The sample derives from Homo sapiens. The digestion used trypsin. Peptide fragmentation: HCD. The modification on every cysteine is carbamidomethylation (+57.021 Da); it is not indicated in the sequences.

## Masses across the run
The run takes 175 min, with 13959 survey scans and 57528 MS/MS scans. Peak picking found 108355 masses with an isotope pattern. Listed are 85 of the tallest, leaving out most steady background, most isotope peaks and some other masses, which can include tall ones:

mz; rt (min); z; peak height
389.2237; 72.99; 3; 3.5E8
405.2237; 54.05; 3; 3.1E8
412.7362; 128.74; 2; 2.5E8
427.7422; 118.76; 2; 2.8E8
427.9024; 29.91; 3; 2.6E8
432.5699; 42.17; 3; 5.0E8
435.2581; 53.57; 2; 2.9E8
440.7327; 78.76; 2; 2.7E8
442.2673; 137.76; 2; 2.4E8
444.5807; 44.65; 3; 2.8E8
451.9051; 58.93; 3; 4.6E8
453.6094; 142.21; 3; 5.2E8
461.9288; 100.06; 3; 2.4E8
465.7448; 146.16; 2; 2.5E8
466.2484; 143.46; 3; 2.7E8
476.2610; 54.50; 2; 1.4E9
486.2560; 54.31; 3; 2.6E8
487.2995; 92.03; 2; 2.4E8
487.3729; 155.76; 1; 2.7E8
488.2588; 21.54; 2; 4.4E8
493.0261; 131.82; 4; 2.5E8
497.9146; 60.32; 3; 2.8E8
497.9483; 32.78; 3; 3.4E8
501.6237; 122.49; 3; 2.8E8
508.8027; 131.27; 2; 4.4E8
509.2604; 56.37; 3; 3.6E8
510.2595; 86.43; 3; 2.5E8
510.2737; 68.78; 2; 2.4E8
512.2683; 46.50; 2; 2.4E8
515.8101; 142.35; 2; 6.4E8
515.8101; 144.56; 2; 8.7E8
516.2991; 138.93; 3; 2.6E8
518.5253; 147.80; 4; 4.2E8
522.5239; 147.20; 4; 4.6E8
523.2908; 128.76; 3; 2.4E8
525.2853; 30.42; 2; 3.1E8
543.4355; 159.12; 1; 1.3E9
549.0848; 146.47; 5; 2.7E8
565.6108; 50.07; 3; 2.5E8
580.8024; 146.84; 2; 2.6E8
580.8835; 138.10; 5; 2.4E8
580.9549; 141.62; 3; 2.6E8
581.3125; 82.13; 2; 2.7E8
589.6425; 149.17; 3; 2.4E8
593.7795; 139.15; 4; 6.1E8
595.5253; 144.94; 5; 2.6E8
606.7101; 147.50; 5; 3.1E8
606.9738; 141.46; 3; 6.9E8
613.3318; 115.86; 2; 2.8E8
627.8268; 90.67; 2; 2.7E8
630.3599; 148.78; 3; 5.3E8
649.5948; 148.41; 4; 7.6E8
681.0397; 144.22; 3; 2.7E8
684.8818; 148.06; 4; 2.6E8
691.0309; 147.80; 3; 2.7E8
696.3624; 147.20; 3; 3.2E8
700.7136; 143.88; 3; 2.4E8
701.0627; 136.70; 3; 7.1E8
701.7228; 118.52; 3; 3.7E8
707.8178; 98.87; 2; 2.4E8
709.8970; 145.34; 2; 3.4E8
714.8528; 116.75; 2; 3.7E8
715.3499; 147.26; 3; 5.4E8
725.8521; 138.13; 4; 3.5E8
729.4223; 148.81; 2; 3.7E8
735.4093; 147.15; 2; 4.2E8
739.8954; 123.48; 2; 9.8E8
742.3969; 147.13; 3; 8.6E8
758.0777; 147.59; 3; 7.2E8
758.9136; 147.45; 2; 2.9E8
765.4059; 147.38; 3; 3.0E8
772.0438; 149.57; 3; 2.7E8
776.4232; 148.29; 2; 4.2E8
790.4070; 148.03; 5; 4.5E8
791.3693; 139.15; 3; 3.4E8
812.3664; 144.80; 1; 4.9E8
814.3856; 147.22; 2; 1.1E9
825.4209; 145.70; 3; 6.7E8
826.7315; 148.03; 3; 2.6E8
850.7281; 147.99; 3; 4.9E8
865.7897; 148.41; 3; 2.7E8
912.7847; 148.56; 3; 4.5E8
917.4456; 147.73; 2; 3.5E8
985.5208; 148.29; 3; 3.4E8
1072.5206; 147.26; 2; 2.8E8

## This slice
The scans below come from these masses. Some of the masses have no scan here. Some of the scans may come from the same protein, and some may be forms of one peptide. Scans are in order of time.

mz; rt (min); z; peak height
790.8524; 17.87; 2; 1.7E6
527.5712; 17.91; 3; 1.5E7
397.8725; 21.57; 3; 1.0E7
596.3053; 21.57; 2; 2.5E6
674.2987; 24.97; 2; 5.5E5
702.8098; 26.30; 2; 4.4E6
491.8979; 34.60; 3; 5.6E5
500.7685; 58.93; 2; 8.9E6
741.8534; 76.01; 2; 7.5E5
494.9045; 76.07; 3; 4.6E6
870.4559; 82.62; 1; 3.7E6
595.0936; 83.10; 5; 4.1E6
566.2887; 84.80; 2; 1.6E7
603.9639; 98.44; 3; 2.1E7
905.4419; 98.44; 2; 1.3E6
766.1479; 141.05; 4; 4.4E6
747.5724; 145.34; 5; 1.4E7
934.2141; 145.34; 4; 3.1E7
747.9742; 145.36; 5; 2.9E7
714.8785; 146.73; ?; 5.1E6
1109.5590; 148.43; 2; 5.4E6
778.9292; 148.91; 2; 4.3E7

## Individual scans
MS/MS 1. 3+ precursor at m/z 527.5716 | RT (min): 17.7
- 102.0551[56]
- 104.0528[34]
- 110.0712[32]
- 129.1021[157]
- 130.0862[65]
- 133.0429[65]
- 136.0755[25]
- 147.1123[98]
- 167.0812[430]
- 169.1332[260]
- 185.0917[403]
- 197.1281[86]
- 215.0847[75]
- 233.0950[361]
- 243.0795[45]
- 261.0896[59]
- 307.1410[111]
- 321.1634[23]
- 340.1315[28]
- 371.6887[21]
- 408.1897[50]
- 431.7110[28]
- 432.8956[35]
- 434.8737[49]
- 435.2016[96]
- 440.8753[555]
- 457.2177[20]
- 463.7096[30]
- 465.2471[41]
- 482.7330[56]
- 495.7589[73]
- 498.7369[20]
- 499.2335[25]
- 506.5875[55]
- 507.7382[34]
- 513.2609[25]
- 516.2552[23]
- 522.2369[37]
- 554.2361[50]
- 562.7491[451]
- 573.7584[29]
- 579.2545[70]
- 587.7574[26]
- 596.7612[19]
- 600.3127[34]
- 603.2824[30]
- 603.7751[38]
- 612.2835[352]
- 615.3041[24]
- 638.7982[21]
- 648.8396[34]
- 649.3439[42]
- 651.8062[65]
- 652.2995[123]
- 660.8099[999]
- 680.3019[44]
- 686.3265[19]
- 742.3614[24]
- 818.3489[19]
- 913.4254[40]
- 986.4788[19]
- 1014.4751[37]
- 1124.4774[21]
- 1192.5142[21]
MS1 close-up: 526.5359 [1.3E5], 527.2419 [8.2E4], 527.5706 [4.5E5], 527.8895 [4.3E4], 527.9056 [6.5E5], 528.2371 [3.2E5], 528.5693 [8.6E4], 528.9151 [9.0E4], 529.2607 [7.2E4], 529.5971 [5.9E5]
Explained peaks: y1 +K (147.1123) | y2 +C (307.1410) | y3 +T (408.1897) | y4 +N (522.2369) | y5 +G (579.2545) | y6 +T (680.3019) | y8²⁺ +RQ (482.7330) | y9²⁺ +C (562.7491) | y10²⁺ +V (612.2835) | y11²⁺ +P (660.8099) | y11³⁺ (440.8753) | b2 +EM (261.0896) | y1-H2O (129.1021) | y1-NH3 (130.0862) | y9-NH3²⁺ (554.2361) | y10-H2O²⁺ (603.2824) | y10-NH3²⁺ (603.7751) | y11-H2O²⁺ (651.8062) | y11-NH3²⁺ (652.2995) | b2-H2O (243.0795) | b3-H2O (340.1315) | a1 (102.0551) | a2 (233.0950) | int PV-CO (169.1332) | int PV (197.1281) | int PVCR (513.2609) | int PVCRQT (742.3614) | imm(M) (104.0528) | imm(C(cam)) (133.0429)
Peptide candidates: {"EMPVCRQTGNTCK": "confident"}
Protein: Synaptophysin (SYP, P08247)

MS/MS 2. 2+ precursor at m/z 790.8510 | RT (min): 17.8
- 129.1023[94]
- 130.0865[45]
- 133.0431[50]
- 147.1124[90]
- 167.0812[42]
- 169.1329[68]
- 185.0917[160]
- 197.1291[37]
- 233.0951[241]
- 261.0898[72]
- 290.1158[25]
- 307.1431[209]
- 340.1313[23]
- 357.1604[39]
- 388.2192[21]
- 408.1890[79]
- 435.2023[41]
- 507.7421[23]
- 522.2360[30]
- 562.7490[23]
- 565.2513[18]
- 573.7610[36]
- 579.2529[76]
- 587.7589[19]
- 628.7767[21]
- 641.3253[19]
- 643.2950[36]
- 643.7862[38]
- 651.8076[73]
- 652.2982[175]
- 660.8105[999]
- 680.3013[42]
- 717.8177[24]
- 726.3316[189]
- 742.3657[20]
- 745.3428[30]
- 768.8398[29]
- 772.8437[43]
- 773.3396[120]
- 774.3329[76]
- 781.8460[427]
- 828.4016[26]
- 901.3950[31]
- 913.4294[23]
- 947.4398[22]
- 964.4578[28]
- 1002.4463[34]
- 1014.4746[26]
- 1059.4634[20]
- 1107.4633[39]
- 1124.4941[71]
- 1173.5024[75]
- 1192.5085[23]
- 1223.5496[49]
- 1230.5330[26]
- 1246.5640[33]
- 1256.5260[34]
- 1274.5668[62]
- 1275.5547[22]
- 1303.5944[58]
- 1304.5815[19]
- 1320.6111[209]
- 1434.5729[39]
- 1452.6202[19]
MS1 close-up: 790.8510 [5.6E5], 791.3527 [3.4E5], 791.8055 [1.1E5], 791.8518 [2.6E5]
Same neutral mass as scan 1, at another charge and at about the same time. Shared peaks include that scan's y1, y2, y3, y4, y5, y6, y9²⁺ and y11²⁺.
Explained peaks: y1 +K (147.1124) | y2 +C (307.1431) | y3 +T (408.1890) | y4 +N (522.2360) | y5 +G (579.2529) | y6 +T (680.3013) | y8 +RQ (964.4578) | y9 +C (1124.4941) | y9²⁺ (562.7490) | y10 +V (1223.5496) | y11 +P (1320.6111) | y11²⁺ (660.8105) | y12²⁺ +M (726.3316) | b2 +EM (261.0898) | b6 (773.3396) | b7 +Q (901.3950) | b8 +T (1002.4463) | b9 +G (1059.4634) | b10 +N (1173.5024) | b11 +T (1274.5668) | b12 +C (1434.5729) | y1-H2O (129.1023) | y1-NH3 (130.0865) | y2-NH3 (290.1158) | y8-NH3 (947.4398) | y9-NH3 (1107.4633) | y11-NH3 (1303.5944) | y11-H2O²⁺ (651.8076) | y11-NH3²⁺ (652.2982) | y12-NH3²⁺ (717.8177) | b3-H2O (340.1313) | b11-H2O²⁺ (628.7767) | a2 (233.0951) | a6 (745.3428) | a11 (1246.5640) | prec-H2O²⁺ (781.8460) | int PV-CO (169.1329) | int PV (197.1291) | int PVC (357.1604) | int PVCRQT (742.3657) | imm(C(cam)) (133.0431)
Peptide candidates: {"EMPVCRQTGNTCK": "confident"}
Protein: Synaptophysin (SYP, P08247)

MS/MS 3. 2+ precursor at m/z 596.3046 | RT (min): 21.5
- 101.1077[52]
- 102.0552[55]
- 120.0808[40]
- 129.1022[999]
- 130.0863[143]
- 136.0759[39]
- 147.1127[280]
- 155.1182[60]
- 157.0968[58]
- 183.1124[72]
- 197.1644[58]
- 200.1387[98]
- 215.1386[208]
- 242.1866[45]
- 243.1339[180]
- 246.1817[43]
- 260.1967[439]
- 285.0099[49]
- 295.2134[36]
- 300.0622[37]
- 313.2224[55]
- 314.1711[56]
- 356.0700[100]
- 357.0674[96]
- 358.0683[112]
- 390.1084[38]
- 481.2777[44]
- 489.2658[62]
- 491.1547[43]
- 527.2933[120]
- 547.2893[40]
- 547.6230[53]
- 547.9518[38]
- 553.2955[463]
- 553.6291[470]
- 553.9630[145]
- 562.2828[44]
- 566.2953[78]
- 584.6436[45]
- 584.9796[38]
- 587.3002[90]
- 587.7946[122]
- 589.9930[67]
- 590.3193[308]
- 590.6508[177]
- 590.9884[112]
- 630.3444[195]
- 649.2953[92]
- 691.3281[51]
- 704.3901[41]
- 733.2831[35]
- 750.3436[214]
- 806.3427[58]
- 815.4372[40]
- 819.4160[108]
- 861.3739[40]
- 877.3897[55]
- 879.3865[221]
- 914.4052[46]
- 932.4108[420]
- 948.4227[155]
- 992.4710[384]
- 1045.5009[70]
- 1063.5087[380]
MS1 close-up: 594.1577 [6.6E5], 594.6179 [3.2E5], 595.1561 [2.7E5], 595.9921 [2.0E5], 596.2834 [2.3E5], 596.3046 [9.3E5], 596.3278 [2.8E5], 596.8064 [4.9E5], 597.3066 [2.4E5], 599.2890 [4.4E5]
Explained peaks: y1 +K (147.1127) | y2 +L (260.1967) | y5 +GGD (489.2658) | y6 +C (649.2953) | y7 +T (750.3436) | y8 +E (879.3865) | y9 +L (992.4710) | y10 +A (1063.5087) | b2 +KA (200.1387) | b3 +L (313.2224) | b9 (932.4108) | b10 +L (1045.5009) | y1-H2O (129.1022) | y1-NH3 (130.0863) | y2-H2O (242.1866) | y8-H2O (861.3739) | b2-NH3 (183.1124) | b3-H2O (295.2134) | b9-H2O (914.4052) | a1 (101.1077) | prec-H2O²⁺ (587.3002) | prec-NH3²⁺ (587.7946) | int ALE (314.1711) | int CGGD (390.1084) | imm(E) (102.0552)
Peptide candidates: {"KALETCGGDLK": "confident"}
Protein: Elongation factor Ts, mitochondrial (TSFM, P43897)

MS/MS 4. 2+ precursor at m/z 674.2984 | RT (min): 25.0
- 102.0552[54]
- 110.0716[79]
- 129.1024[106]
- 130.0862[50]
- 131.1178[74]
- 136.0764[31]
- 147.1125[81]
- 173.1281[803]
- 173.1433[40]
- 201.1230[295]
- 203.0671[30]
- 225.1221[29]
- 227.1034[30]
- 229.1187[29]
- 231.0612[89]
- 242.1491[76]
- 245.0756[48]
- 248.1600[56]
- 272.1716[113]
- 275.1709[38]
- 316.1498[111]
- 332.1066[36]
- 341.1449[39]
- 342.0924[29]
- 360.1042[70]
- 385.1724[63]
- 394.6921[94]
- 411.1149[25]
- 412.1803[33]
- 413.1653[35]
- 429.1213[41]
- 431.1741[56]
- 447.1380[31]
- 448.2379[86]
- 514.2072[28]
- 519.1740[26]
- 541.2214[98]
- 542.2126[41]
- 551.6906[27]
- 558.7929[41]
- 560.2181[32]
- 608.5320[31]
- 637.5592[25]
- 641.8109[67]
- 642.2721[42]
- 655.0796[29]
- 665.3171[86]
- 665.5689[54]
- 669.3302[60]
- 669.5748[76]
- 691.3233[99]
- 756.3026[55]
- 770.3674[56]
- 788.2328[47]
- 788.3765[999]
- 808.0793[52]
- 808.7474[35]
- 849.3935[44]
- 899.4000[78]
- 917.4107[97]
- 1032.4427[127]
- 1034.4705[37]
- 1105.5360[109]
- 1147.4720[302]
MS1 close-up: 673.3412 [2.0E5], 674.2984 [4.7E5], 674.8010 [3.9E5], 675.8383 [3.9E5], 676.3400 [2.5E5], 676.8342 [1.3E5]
Explained peaks: y1 +K (147.1125) | y2 +T (248.1600) | y4 +AE (448.2379) | y7 +GGE (691.3233) | y8 +P (788.3765) | y8²⁺ (394.6921) | y9 +E (917.4107) | y10 +D (1032.4427) | y11 +D (1147.4720) | b2 +SL (201.1230) | b3 +D (316.1498) | b4 +D (431.1741) | b5 +E (560.2181) | y1-H2O (129.1024) | y1-NH3 (130.0862) | y8-H2O (770.3674) | y9-H2O (899.4000) | b4-H2O (413.1653) | b5-H2O (542.2126) | a2 (173.1281) | int DD-CO (203.0671) | int EP (227.1034) | int LD (229.1187) | int DD (231.0612) | int DE (245.0756) | int EPGG (341.1449) | int DDE-H2O (342.0924) | int DDE (360.1042) | int PGGEA (412.1803) | int PGGEAE (541.2214) | imm(E) (102.0552)
Peptide candidates: {"SLDDEPGGEAETK": "confident"}
Protein: Elongation factor Ts, mitochondrial (TSFM, P43897)

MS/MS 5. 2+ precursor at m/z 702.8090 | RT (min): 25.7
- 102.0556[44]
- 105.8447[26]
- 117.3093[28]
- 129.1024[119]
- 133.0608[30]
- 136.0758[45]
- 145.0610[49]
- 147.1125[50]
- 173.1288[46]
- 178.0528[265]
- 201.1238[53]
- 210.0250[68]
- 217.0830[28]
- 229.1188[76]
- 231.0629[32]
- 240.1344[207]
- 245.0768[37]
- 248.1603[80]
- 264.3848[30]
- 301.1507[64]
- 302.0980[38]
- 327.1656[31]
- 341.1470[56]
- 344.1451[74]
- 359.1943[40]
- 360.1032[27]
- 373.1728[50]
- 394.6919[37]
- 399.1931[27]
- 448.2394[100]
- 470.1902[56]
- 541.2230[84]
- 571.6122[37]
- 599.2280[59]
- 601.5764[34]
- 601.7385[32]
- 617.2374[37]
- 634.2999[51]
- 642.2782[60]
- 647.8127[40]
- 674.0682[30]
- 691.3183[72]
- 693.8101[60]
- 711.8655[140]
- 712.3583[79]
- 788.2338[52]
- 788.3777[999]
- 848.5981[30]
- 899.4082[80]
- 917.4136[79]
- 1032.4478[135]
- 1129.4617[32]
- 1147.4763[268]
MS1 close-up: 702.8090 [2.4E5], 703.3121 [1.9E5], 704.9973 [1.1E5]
Relative to scan 4, this peptide measures about 57.02 Da heavier. The peaks in common include that scan's y2, y4, y7, y8, y8²⁺, y9, y10 and y11. Moved by the same mass: that scan's b3 to 373.1728 (b4 here), b5 to 617.2374 (b6 here).
Explained peaks: y1 +K (147.1125) | y2 +T (248.1603) | y4 +AE (448.2394) | y6 +GE (634.2999) | y7 +G (691.3183) | y8 +P (788.3777) | y8²⁺ (394.6919) | y9 +E (917.4136) | y10 +D (1032.4478) | y11 +D (1147.4763) | b2 +GS (145.0610) | b4 +LD (373.1728) | b6 +DE (617.2374) | y1-H2O (129.1024) | y3-H2O (359.1943) | y9-H2O (899.4082) | y11-H2O (1129.4617) | b3-H2O (240.1344) | b5-H2O (470.1902) | b6-H2O (599.2280) | prec-H2O²⁺ (693.8101) | int SL-CO (173.1288) | int SL (201.1238) | int DE-CO (217.0830) | int LD (229.1188) | int DD (231.0629) | int DE (245.0768) | int EPGG (341.1470) | int LDD (344.1451) | int DDE (360.1032) | int PGGEAE (541.2230) | imm(E) (102.0556)
Peptide candidates: {"GSLDDEPGGEAETK": "confident"}
Protein: Elongation factor Ts, mitochondrial (TSFM, P43897)

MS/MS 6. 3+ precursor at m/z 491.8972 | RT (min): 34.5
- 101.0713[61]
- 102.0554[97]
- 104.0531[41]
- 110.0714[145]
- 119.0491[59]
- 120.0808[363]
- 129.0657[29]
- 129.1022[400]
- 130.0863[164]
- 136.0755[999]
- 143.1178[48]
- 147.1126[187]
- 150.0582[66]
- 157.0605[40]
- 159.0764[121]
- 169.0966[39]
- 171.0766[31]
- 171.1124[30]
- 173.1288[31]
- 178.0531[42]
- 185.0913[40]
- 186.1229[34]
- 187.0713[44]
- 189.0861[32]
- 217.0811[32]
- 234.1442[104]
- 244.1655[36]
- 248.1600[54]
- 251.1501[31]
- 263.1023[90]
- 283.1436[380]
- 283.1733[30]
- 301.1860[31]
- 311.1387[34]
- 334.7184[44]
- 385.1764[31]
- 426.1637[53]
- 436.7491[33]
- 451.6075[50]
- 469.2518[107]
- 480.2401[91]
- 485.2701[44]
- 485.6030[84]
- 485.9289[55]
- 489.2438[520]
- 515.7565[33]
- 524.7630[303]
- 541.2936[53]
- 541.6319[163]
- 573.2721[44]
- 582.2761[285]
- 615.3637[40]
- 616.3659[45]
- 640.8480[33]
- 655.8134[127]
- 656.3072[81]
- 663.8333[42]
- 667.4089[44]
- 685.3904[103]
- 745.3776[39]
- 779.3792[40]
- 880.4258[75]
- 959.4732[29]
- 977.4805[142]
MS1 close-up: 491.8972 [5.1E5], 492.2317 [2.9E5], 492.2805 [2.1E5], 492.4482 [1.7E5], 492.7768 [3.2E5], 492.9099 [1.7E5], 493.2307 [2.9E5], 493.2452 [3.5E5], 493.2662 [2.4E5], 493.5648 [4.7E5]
Explained peaks: y1 +K (147.1126) | y2 +T (248.1600) | y7 (779.3792) | y8 +T (880.4258) | y9 +P (977.4805) | y9²⁺ (489.2438) | y10²⁺ +A (524.7630) | y11²⁺ +D (582.2761) | y12²⁺ +F (655.8134) | b2 +YF (311.1387) | b3 +D (426.1637) | y1-H2O (129.1022) | y1-NH3 (130.0863) | y9-H2O (959.4732) | y9-H2O²⁺ (480.2401) | y10-H2O²⁺ (515.7565) | y11-H2O²⁺ (573.2721) | a2 (283.1436) | int GT (159.0764) | int AP (169.0966) | int DA (187.0713) | int FD (263.1023) | imm(F) (120.0808) | imm(Y) (136.0755)
Peptide candidates: {"YFDAPTCRGGTTK": "confident"}
Protein: Synaptophysin (SYP, P08247)

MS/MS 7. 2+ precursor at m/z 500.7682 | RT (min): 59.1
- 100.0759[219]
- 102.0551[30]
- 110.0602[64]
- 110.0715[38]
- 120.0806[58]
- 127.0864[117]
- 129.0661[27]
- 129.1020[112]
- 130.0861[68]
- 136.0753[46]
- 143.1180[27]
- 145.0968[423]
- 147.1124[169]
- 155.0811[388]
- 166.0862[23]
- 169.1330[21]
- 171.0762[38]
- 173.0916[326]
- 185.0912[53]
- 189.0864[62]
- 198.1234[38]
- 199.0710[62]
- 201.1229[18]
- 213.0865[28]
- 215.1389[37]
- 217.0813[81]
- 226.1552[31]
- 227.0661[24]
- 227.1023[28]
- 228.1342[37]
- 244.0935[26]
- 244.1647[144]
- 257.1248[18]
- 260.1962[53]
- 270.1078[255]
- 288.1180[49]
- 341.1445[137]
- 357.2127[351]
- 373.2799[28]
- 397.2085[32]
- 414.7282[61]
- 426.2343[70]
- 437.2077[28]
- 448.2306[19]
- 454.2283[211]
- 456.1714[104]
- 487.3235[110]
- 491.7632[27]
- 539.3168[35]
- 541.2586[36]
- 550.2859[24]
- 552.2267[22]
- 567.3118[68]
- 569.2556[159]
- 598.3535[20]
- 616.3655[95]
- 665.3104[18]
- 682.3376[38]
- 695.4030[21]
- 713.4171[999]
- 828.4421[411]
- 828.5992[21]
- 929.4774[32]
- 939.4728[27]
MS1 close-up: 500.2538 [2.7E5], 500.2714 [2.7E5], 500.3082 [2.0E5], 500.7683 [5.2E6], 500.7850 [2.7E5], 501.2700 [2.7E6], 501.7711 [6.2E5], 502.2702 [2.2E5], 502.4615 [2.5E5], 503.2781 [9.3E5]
Explained peaks: y1 +K (147.1124) | y2 +I (260.1962) | y3 +I (373.2799) | y4 +N (487.3235) | y4²⁺ (244.1647) | y5 +E (616.3655) | y6 +P (713.4171) | y6²⁺ (357.2127) | y7 +D (828.4421) | y7²⁺ (414.7282) | b2 +AT (173.0916) | b3 +D (288.1180) | y1-H2O (129.1020) | y1-NH3 (130.0861) | y5-H2O (598.3535) | y6-H2O (695.4030) | b2-H2O (155.0811) | b3-H2O (270.1078) | a2 (145.0968) | prec-H2O²⁺ (491.7632) | int DP-CO (185.0912) | int TD-CO (189.0864) | int TD-H2O (199.0710) | int DP (213.0865) | int TD (217.0813) | int PE (227.1023) | int NI (228.1342) | int EN (244.0935) | int PEN (341.1445) | int PENI (454.2283) | int DPEN (456.1714) | int PENII (567.3118) | imm(E) (102.0551)
Peptide candidates: {"ATDPENIIK": "confident"}
Protein: Synaptophysin (SYP, P08247)

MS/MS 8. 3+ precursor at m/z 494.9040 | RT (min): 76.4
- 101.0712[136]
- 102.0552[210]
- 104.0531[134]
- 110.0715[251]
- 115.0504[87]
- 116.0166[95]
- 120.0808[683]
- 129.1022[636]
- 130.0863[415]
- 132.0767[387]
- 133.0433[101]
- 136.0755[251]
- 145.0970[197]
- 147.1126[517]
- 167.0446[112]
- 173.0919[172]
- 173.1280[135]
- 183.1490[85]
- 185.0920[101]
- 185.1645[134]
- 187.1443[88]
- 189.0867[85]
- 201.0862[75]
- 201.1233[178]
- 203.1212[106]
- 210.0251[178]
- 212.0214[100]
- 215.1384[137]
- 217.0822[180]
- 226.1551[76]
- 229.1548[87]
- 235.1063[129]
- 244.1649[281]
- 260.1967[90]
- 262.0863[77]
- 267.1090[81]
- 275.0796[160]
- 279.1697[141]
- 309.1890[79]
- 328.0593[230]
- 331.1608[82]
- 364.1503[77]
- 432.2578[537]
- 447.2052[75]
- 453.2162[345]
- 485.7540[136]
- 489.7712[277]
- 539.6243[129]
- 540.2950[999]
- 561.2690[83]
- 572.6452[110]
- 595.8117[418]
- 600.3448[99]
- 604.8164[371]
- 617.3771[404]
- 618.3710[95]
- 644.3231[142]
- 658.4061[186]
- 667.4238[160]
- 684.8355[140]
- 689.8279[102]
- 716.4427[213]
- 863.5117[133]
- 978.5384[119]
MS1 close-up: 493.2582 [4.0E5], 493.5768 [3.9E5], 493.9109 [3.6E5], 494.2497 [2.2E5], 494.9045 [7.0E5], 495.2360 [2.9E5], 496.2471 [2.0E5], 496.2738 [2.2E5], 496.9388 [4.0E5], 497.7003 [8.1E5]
Explained peaks: y1 +K (147.1126) | y2 +L (260.1967) | y5 +SRN (617.3771) | y5²⁺ (309.1890) | y6 +V (716.4427) | y7 +F (863.5117) | y7²⁺ (432.2578) | y8 +D (978.5384) | y8²⁺ (489.7712) | y9²⁺ +T (540.2950) | y10²⁺ +E (604.8164) | y11²⁺ +C (684.8355) | b2 +NC (275.0796) | y1-H2O (129.1022) | y1-NH3 (130.0863) | y5-NH3 (600.3448) | y10-H2O²⁺ (595.8117) | int TD-CO (189.0867) | int TD (217.0822) | int TDF (364.1503) | imm(E) (102.0552) | imm(F) (120.0808) | imm(C(cam)) (133.0433)
Peptide candidates: {"NCETDFVSRNLK": "confident"}
Protein: Elongation factor Ts, mitochondrial (TSFM, P43897)

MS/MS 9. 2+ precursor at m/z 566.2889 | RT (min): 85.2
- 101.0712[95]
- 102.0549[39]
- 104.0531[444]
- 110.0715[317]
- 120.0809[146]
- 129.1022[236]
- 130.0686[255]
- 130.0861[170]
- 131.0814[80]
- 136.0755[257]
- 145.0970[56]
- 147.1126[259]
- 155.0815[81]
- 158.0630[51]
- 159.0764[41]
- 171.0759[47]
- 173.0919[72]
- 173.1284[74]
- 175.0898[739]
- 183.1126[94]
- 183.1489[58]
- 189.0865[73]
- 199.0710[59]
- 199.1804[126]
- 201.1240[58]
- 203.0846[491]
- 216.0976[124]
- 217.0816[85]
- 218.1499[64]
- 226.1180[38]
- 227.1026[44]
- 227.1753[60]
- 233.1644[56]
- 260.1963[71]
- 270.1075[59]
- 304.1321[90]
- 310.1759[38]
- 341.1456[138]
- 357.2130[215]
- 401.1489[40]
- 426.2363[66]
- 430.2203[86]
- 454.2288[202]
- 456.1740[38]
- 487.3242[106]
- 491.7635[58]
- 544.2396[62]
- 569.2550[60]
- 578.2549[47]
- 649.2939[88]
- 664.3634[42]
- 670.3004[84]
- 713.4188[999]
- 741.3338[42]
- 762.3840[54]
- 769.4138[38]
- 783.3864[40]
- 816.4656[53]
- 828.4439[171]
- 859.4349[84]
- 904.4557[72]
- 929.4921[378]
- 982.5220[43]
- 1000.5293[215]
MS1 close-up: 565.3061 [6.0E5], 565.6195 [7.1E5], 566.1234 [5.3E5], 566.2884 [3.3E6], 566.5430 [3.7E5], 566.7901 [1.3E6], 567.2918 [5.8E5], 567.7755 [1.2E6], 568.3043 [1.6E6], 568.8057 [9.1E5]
Compared with scan 7, this peptide measures about 131.04 Da heavier. Recurring here: scan 7's y1, y2, y4, y6, y6²⁺ and y7. Shifted by that mass: that scan's b2 to 304.1321 (b3 here).
Explained peaks: y1 +K (147.1126) | y2 +I (260.1963) | y4 +NI (487.3242) | y6 +PE (713.4188) | y6²⁺ (357.2130) | y7 +D (828.4439) | y8 +T (929.4921) | y9 +A (1000.5293) | b2 +MA (203.0846) | b3 +T (304.1321) | y1-H2O (129.1022) | y1-NH3 (130.0861) | y9-H2O (982.5220) | y9-H2O²⁺ (491.7635) | b4-H2O (401.1489) | a2 (175.0898) | int AT-CO (145.0970) | int AT-H2O (155.0815) | int AT (173.0919) | int TD-CO (189.0865) | int TD-H2O (199.0710) | int II-CO (199.1804) | int TD (217.0816) | int PE (227.1026) | int II (227.1753) | int PEN (341.1456) | int PENI (454.2288) | int DPEN (456.1740) | imm(E) (102.0549) | imm(M) (104.0531)
Peptide candidates: {"MATDPENIIK": "confident"}
Protein: Synaptophysin (SYP, P08247)

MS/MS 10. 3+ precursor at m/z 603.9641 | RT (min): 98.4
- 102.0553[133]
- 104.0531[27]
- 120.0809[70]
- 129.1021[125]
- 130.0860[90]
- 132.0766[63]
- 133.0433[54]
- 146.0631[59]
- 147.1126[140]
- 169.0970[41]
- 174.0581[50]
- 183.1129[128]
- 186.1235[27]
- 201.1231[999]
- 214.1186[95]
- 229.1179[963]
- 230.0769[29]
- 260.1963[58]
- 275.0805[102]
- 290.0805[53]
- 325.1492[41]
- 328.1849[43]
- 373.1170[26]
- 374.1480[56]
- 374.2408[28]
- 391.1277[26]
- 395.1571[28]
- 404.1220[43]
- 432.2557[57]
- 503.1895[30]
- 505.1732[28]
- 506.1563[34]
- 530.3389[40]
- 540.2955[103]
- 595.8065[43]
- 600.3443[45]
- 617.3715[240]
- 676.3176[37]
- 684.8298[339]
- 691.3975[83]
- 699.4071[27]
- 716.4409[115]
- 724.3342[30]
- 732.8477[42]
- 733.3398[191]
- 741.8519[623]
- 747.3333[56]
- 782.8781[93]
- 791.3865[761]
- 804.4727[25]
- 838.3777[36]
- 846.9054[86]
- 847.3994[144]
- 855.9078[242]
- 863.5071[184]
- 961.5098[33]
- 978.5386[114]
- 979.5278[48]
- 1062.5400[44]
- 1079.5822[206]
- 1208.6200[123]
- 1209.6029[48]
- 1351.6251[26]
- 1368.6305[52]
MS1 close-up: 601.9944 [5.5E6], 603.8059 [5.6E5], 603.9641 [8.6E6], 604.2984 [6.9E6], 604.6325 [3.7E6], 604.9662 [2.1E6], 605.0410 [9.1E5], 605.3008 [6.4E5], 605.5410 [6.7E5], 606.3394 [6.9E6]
Against scan 8, the neutral mass is about 327.18 Da heavier. The peaks in common include scan 8's y2, y5, y6, y7, y7²⁺, y8, y9²⁺ and y11²⁺.
Explained peaks: y1 +K (147.1126) | y2 +L (260.1963) | y3 +N (374.2408) | y4 +R (530.3389) | y5 +S (617.3715) | y6 +V (716.4409) | y7 +F (863.5071) | y7²⁺ (432.2557) | y8 +D (978.5386) | y9 +T (1079.5822) | y9²⁺ (540.2955) | y10 +E (1208.6200) | y11²⁺ +C (684.8298) | y12²⁺ +N (741.8519) | y13²⁺ +V (791.3865) | y14²⁺ +E (855.9078) | b2 +VE (229.1179) | b3 +V (328.1849) | y1-H2O (129.1021) | y1-NH3 (130.0860) | y5-NH3 (600.3443) | y6-NH3 (699.4071) | y8-NH3 (961.5098) | y10-H2O²⁺ (595.8065) | y11-NH3 (1351.6251) | y11-NH3²⁺ (676.3176) | y12-H2O²⁺ (732.8477) | y12-NH3²⁺ (733.3398) | y13-NH3²⁺ (782.8781) | y14-H2O²⁺ (846.9054) | y14-NH3²⁺ (847.3994) | a2 (201.1231) | int VN-CO (186.1235) | int VN (214.1186) | int NC (275.0805) | int CE (290.0805) | int CET-H2O (373.1170) | int VNC (374.1480) | int CET (391.1277) | int NCE (404.1220) | int EVNC (503.1895) | int NCET (505.1732) | int CETD (506.1563) | imm(E) (102.0553) | imm(F) (120.0809) | imm(C(cam)) (133.0433)
Peptide candidates: {"VEVNCETDFVSRNLK": "confident"}
Protein: Elongation factor Ts, mitochondrial (TSFM, P43897)

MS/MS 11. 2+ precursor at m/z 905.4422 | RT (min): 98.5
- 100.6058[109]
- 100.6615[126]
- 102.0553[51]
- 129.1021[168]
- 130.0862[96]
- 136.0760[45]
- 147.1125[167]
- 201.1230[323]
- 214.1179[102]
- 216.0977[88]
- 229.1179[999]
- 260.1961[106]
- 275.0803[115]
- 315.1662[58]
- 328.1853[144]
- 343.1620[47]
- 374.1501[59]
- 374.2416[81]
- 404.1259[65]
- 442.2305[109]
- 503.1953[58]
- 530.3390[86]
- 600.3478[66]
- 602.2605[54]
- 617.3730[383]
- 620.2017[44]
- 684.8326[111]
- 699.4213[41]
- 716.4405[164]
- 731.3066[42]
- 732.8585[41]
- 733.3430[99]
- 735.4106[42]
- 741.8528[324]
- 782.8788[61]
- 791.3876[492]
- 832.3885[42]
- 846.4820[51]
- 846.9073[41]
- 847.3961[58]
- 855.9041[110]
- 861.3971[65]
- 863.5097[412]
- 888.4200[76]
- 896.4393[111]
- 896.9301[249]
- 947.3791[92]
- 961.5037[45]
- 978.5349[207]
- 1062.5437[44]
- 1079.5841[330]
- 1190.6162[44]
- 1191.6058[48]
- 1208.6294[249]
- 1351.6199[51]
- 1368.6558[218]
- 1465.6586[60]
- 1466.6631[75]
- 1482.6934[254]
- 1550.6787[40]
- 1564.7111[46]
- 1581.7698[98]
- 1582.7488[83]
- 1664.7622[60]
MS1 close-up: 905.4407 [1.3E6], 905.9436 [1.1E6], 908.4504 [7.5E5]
Same neutral mass as scan 10, in a different charge state and at about the same time. Shared peaks include that scan's y7, y8, y9, y10, y11²⁺, y12²⁺, y13²⁺ and y14²⁺.
Explained peaks: y1 +K (147.1125) | y2 +L (260.1961) | y3 +N (374.2416) | y4 +R (530.3390) | y5 +S (617.3730) | y6 +V (716.4405) | y7 +F (863.5097) | y8 +D (978.5349) | y9 +T (1079.5841) | y10 +E (1208.6294) | y11 +C (1368.6558) | y11²⁺ (684.8326) | y12 +N (1482.6934) | y12²⁺ (741.8528) | y13 +V (1581.7698) | y13²⁺ (791.3876) | y14²⁺ +E (855.9041) | b2 +VE (229.1179) | b3 +V (328.1853) | b4 +N (442.2305) | b5 +C (602.2605) | b6 +E (731.3066) | b8 +TD (947.3791) | b13 (1550.6787) | b14²⁺ +L (832.3885) | y1-H2O (129.1021) | y1-NH3 (130.0862) | y5-NH3 (600.3478) | y6-NH3 (699.4213) | y7-NH3 (846.4820) | y8-NH3 (961.5037) | y10-H2O (1190.6162) | y10-NH3 (1191.6058) | y11-NH3 (1351.6199) | y12-NH3 (1465.6586) | y12-NH3²⁺ (733.3430) | y13-NH3²⁺ (782.8788) | y14-H2O²⁺ (846.9073) | y14-NH3²⁺ (847.3961) | a2 (201.1230) | prec-H2O²⁺ (896.4393) | prec-NH3²⁺ (896.9301) | int VN (214.1179) | int NC (275.0803) | int EVN (343.1620) | int VNC (374.1501) | int NCE (404.1259) | int EVNC (503.1953) | imm(E) (102.0553) | y12-NH3 13C (1466.6631)
Peptide candidates: {"VEVNCETDFVSRNLK": "confident"}
Protein: Elongation factor Ts, mitochondrial (TSFM, P43897)

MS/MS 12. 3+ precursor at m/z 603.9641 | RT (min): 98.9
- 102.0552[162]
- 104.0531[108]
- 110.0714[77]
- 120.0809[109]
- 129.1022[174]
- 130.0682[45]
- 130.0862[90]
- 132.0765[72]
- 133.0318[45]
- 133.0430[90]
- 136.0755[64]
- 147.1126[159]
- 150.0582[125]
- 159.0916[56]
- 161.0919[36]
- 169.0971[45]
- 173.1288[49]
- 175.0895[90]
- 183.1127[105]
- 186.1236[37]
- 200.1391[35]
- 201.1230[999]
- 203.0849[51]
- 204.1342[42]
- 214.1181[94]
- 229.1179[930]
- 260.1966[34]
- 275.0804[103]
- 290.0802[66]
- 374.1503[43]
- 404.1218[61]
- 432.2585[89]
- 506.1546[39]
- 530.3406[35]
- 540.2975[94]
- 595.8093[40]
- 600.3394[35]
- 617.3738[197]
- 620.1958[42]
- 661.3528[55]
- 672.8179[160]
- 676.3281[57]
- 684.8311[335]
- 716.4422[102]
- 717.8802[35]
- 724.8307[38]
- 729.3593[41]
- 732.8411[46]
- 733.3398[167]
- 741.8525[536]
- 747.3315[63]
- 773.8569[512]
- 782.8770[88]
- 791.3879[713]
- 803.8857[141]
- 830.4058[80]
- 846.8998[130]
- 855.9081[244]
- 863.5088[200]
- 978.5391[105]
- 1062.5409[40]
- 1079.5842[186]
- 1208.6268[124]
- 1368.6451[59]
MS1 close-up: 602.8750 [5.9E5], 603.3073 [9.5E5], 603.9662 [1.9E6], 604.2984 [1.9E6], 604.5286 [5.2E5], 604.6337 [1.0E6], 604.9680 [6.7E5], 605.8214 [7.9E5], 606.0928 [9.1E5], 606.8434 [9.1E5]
The same precursor as scan 10. Shared peaks include scan 10's y8, y9, y9²⁺, y10, y11²⁺, y12²⁺, y13²⁺ and y14²⁺.
Explained peaks: y1 +K (147.1126) | y2 +L (260.1966) | y4 +RN (530.3406) | y5 +S (617.3738) | y6 +V (716.4422) | y7 +F (863.5088) | y7²⁺ (432.2585) | y8 +D (978.5391) | y9 +T (1079.5842) | y9²⁺ (540.2975) | y10 +E (1208.6268) | y11 +C (1368.6451) | y11²⁺ (684.8311) | y12²⁺ +N (741.8525) | y13²⁺ +V (791.3879) | y14²⁺ +E (855.9081) | b2 +VE (229.1179) | y1-H2O (129.1022) | y1-NH3 (130.0862) | y10-H2O²⁺ (595.8093) | y12-H2O²⁺ (732.8411) | y12-NH3²⁺ (733.3398) | y13-NH3²⁺ (782.8770) | y14-H2O²⁺ (846.8998) | a2 (201.1230) | int VN-CO (186.1236) | int VN (214.1181) | int NC (275.0804) | int CE (290.0802) | int VNC (374.1503) | int NCE (404.1218) | int CETD (506.1546) | imm(E) (102.0552) | imm(F) (120.0809) | imm(C(cam)) (133.0430)
Peptide candidates: {"VEVNCETDFVSRNLK": "confident"}
Protein: Elongation factor Ts, mitochondrial (TSFM, P43897)

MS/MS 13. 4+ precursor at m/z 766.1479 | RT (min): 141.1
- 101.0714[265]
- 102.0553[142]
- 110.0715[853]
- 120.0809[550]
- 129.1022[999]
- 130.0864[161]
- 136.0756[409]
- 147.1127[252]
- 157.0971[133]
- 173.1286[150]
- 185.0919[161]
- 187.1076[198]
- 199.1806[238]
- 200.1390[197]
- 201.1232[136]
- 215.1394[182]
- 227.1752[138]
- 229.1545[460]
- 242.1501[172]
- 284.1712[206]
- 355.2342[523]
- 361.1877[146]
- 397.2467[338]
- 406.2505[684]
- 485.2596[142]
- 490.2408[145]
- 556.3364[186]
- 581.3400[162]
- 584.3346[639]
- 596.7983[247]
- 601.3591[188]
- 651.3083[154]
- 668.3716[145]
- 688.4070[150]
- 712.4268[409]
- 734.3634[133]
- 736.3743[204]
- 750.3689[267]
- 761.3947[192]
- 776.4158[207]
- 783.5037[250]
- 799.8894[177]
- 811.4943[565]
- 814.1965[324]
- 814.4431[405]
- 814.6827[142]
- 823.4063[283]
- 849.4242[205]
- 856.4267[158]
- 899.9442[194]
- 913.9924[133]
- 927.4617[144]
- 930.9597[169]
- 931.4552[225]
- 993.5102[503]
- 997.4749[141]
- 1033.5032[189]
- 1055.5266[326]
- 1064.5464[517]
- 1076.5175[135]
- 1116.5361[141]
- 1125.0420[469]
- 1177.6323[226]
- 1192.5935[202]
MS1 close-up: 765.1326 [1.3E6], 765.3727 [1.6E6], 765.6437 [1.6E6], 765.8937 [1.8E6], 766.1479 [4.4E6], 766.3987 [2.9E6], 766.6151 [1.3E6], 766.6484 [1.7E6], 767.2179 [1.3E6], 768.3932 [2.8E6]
Explained peaks: y1 +K (147.1127) | y2 +H (284.1712) | y5 +PSL (581.3400) | y6 +S (668.3716) | y10 (1055.5266) | y11 +H (1192.5935) | y11²⁺ (596.7983) | y15²⁺ (799.8894) | y16²⁺ +V (849.4242) | y17²⁺ +Y (930.9597) | y20²⁺ +SGF (1076.5175) | y21²⁺ +P (1125.0420) | y21³⁺ (750.3689) | b4 (485.2596) | b5 +V (584.3346) | b6 +K (712.4268) | b7 +V (811.4943) | b7²⁺ (406.2505) | y1-H2O (129.1022) | y1-NH3 (130.0864) | y21-NH3²⁺ (1116.5361) | b7-H2O²⁺ (397.2467) | a5 (556.3364) | a7 (783.5037) | prec-NH3⁴⁺ (761.3947) | int VG (157.0971) | int SL-CO (173.1286) | int PS (185.0919) | int SL (201.1232) | int PSGFYV (651.3083) | imm(Q) (101.0714) | imm(H) (110.0715) | imm(F) (120.0809) | imm(Y) (136.0756) | y17²⁺ 13C (931.4552)
Peptide candidates: {"RAAWVKVPSGFYVGSYVHGAMQSPSLHK picked at isotope +2": "confident"}
Protein: Elongation factor Ts, mitochondrial (TSFM, P43897)

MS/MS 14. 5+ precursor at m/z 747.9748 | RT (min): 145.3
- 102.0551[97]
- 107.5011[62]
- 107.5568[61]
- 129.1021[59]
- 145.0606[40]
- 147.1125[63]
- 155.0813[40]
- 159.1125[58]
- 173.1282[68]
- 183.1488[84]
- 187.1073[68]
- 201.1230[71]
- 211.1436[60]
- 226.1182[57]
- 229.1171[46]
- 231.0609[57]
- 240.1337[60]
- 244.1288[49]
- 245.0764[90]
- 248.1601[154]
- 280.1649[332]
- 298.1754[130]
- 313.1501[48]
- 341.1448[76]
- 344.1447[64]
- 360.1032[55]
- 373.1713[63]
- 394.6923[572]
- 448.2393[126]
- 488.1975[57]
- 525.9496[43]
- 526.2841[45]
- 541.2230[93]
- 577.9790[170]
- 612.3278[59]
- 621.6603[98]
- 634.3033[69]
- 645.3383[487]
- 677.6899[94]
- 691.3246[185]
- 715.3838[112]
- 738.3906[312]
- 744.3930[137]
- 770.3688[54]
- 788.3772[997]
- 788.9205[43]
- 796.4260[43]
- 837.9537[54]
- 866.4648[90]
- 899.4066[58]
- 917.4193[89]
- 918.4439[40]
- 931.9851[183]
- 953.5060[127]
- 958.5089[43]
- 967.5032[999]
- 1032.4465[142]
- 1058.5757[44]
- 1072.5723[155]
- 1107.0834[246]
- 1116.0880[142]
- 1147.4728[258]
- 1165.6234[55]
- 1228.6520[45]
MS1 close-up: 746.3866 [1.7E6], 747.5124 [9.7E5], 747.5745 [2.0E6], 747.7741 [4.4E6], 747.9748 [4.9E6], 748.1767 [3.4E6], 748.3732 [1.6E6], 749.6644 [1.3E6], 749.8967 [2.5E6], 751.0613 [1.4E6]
Explained peaks: y1 +K (147.1125) | y2 +T (248.1601) | y4 +AE (448.2393) | y6 +GE (634.3033) | y7 +G (691.3246) | y8 +P (788.3772) | y8²⁺ (394.6923) | y9 +E (917.4193) | y10 +D (1032.4465) | y11 +D (1147.4728) | b14³⁺ (525.9496) | b15²⁺ +V (837.9537) | b16²⁺ +G (866.4648) | b16³⁺ (577.9790) | b17²⁺ +M (931.9851) | b17³⁺ (621.6603) | b18²⁺ +A (967.5032) | b18³⁺ (645.3383) | b19³⁺ +P (677.6899) | b20²⁺ +L (1072.5723) | b20³⁺ (715.3838) | b21²⁺ +S (1116.0880) | b21³⁺ (744.3930) | b22²⁺ +V (1165.6234) | b23³⁺ +G (796.4260) | y1-H2O (129.1021) | y8-H2O (770.3688) | y9-H2O (899.4066) | b21-H2O²⁺ (1107.0834) | b24-H2O²⁺ (1228.6520) | int GS (145.0606) | int PG (155.0813) | int SV-CO (159.1125) | int LS-CO (173.1282) | int PL-CO (183.1488) | int SV (187.1073) | int LS (201.1230) | int PL (211.1436) | int SVG-H2O (226.1182) | int LD (229.1171) | int DD (231.0609) | int SVG (244.1288) | int ED (245.0764) | int PLS-H2O (280.1649) | int PLS (298.1754) | int EPGG (341.1448) | int EDV (344.1447) | int DDE (360.1032) | int GSLD (373.1713) | int PGGEAE (541.2230) | imm(E) (102.0551) | b14³⁺ 13C (526.2841)
Peptide candidates: {"TNLEDVGRRLGQHVVGMAPLSVGSLDDEPGGEAETK picked at isotope +2": "confident"}
Protein: Elongation factor Ts, mitochondrial (TSFM, P43897)

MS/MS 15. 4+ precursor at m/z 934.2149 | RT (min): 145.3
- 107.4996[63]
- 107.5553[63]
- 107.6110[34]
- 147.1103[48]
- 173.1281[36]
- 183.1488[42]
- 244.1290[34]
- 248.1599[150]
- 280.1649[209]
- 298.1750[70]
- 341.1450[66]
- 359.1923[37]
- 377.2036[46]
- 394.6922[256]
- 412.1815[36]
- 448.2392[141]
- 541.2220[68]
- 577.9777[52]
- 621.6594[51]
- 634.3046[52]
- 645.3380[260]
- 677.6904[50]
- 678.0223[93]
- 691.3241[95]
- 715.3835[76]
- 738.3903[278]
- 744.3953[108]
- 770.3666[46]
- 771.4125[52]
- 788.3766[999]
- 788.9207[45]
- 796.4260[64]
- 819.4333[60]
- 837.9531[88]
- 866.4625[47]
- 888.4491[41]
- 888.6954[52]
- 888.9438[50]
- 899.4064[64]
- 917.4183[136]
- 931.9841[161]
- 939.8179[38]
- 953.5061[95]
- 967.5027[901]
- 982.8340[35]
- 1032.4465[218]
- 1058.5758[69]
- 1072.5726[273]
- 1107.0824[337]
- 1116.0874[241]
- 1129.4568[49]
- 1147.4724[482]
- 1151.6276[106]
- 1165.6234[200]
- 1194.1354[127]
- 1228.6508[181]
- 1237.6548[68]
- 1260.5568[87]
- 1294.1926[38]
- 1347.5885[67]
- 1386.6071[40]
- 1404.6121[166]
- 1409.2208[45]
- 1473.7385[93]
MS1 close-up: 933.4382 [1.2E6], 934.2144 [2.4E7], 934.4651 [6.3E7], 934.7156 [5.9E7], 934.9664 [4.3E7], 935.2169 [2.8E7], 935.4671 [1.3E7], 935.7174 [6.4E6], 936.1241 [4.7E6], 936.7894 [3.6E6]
Relative to scan 5, the neutral mass is about 2329.23 Da heavier. The peaks in common include that scan's y4, y6, y7, y8, y8²⁺, y9, y10 and y11.
Explained peaks: y1 +K (147.1103) | y2 +T (248.1599) | y3 +E (377.2036) | y4 +A (448.2392) | y6 +GE (634.3046) | y7 +G (691.3241) | y8 +P (788.3766) | y8²⁺ (394.6922) | y9 +E (917.4183) | y10 +D (1032.4465) | y11 +D (1147.4724) | y12 +L (1260.5568) | y13 +S (1347.5885) | y14 +G (1404.6121) | b15²⁺ (837.9531) | b16²⁺ +G (866.4625) | b16³⁺ (577.9777) | b17²⁺ +M (931.9841) | b17³⁺ (621.6594) | b18²⁺ +A (967.5027) | b18³⁺ (645.3380) | b19³⁺ +P (677.6904) | b20²⁺ +L (1072.5726) | b20³⁺ (715.3835) | b21²⁺ +S (1116.0874) | b21³⁺ (744.3953) | b22²⁺ +V (1165.6234) | b23²⁺ +G (1194.1354) | b23³⁺ (796.4260) | b24²⁺ +S (1237.6548) | b25²⁺ +L (1294.1926) | b27²⁺ +DD (1409.2208) | b27³⁺ (939.8179) | b28²⁺ +E (1473.7385) | b28³⁺ (982.8340) | y3-H2O (359.1923) | y8-H2O (770.3666) | y9-H2O (899.4064) | y11-H2O (1129.4568) | y14-H2O (1386.6071) | b21-H2O²⁺ (1107.0824) | b24-H2O²⁺ (1228.6508) | int SVG (244.1290) | int PLS-H2O (280.1649) | int PLS (298.1750) | int EPGG (341.1450) | int PGGEA (412.1815) | int PGGEAE (541.2220) | b19³⁺ 13C (678.0223)
Peptide candidates: {"TNLEDVGRRLGQHVVGMAPLSVGSLDDEPGGEAETK": "confident"}
Protein: Elongation factor Ts, mitochondrial (TSFM, P43897)

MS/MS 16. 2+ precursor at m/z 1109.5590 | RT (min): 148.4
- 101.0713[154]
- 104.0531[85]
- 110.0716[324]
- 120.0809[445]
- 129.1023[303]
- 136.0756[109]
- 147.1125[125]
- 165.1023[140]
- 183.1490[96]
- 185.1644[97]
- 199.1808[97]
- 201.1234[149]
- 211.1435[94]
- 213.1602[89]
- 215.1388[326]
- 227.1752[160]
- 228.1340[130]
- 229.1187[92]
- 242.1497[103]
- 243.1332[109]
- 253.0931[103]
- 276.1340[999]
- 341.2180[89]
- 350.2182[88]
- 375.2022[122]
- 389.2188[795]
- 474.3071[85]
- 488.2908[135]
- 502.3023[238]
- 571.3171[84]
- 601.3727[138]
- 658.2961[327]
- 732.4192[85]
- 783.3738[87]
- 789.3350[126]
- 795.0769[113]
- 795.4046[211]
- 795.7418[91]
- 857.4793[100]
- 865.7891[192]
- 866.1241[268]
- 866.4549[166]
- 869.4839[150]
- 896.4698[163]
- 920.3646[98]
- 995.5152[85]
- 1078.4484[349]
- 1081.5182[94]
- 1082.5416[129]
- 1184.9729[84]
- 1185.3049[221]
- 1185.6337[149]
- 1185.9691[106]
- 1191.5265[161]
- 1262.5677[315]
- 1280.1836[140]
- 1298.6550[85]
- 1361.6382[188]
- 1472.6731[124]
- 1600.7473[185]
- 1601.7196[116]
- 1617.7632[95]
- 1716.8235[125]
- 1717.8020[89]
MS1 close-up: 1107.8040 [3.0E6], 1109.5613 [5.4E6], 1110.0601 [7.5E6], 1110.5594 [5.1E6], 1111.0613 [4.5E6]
Explained peaks: y5 (658.2961) | y6 +M (789.3350) | y9 +GTM (1078.4484) | y10 +L (1191.5265) | y11 +A (1262.5677) | y12 +V (1361.6382) | y14 +QQ (1617.7632) | y15 +V (1716.8235) | b2 +FQ (276.1340) | b3 +L (389.2188) | b4 +L (502.3023) | b5 +V (601.3727) | b7 +QQ (857.4793) | y2-H2O (215.1388) | y13-NH3 (1472.6731) | a4 (474.3071) | int LV-CO (185.1644) | int LL-CO (199.1808) | int LV (213.1602) | int LL (227.1752) | int VQ (228.1340) | int QL (242.1497) | int LVQ (341.2180) | imm(Q) (101.0713) | imm(M) (104.0531) | imm(H) (110.0716) | imm(F) (120.0809)
Peptide candidates: {"FQLLVQQVALGTMMHCQTL": "confident"}
Protein: Elongation factor Ts, mitochondrial (TSFM, P43897)

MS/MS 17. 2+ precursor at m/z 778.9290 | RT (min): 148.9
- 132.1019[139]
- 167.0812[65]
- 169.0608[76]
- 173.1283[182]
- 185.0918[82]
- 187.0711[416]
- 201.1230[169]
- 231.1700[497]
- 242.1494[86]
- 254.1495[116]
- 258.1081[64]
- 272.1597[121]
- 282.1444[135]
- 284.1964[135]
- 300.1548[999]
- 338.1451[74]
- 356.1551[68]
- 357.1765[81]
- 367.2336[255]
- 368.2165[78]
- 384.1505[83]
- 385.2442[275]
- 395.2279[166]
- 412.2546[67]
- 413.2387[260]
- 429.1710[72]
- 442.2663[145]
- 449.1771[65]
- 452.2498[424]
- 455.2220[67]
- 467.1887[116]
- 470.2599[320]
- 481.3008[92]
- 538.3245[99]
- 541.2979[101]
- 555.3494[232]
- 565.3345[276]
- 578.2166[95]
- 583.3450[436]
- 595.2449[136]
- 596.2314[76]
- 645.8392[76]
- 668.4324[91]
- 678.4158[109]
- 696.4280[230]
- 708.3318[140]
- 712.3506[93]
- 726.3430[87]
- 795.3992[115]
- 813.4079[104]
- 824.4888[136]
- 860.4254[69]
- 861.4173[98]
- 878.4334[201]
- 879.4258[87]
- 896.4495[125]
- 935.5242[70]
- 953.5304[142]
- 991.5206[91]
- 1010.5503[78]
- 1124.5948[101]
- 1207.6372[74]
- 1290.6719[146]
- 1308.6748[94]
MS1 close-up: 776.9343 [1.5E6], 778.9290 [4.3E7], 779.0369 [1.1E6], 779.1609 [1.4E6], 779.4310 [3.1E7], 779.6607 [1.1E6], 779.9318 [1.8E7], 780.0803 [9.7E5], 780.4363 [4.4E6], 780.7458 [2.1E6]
Explained peaks: y1 +L (132.1019) | y2 +V (231.1700) | b2 +EG (187.0711) | b3 +L (300.1548) | b4 +I (413.2387) | b5 +G (470.2599) | b6 +L (583.3450) | b7 +L (696.4280) | b8 +Q (824.4888) | b9 +E (953.5304) | b10 +G (1010.5503) | b11 +N (1124.5948) | b2-H2O (169.0608) | b3-H2O (282.1444) | b4-H2O (395.2279) | b5-H2O (452.2498) | b6-H2O (565.3345) | b7-H2O (678.4158) | b9-H2O (935.5242) | b12-H2O (1207.6372) | b13-H2O (1308.6748) | a3 (272.1597) | a4 (385.2442) | a5 (442.2663) | a6 (555.3494) | a7 (668.4324) | int TV-CO (173.1283) | int TV (201.1230) | int LQ (242.1494) | int QE (258.1081) | int GLI (284.1964) | int GLLQ (412.2546) | int QEGN (429.1710)
Peptide candidates: {"EGLIGLLQEGNTTVL": "confident"}
Protein: Elongation factor Ts, mitochondrial (TSFM, P43897)

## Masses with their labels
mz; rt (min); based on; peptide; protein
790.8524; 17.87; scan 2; EMPVCRQTGNTCK; SYP
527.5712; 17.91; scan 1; EMPVCRQTGNTCK; SYP
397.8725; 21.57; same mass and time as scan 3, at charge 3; KALETCGGDLK; TSFM
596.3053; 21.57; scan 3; KALETCGGDLK; TSFM
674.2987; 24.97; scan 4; SLDDEPGGEAETK; TSFM
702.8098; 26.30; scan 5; GSLDDEPGGEAETK; TSFM
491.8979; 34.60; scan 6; YFDAPTCRGGTTK; SYP
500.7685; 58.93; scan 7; ATDPENIIK; SYP
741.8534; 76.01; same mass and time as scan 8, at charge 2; NCETDFVSRNLK; TSFM
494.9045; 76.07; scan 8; NCETDFVSRNLK; TSFM
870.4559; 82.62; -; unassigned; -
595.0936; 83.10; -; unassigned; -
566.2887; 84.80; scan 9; MATDPENIIK; SYP
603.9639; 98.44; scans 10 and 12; VEVNCETDFVSRNLK; TSFM
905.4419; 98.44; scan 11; VEVNCETDFVSRNLK; TSFM
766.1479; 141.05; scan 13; RAAWVKVPSGFYVGSYVHGAMQSPSLHK picked at isotope +2; TSFM
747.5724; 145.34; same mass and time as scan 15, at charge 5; TNLEDVGRRLGQHVVGMAPLSVGSLDDEPGGEAETK; TSFM
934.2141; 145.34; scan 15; TNLEDVGRRLGQHVVGMAPLSVGSLDDEPGGEAETK; TSFM
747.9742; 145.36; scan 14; TNLEDVGRRLGQHVVGMAPLSVGSLDDEPGGEAETK picked at isotope +2; TSFM
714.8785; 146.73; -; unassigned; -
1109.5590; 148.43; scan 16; FQLLVQQVALGTMMHCQTL; TSFM
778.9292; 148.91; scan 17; EGLIGLLQEGNTTVL; TSFM

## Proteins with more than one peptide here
- Scans 1, 2, 6, 7 and 9: 4 peptides of Synaptophysin (SYP, P08247). These scans cover residues 81-93 and 169-191 of its 313 residues.
- Scans 3, 4, 5, 8, 10, 11, 12, 13, 14, 15, 16 and 17: 9 peptides of Elongation factor Ts, mitochondrial (TSFM, P43897). These scans cover residues 66-76, 104-152, 201-228 and 247-282 of its 325 residues.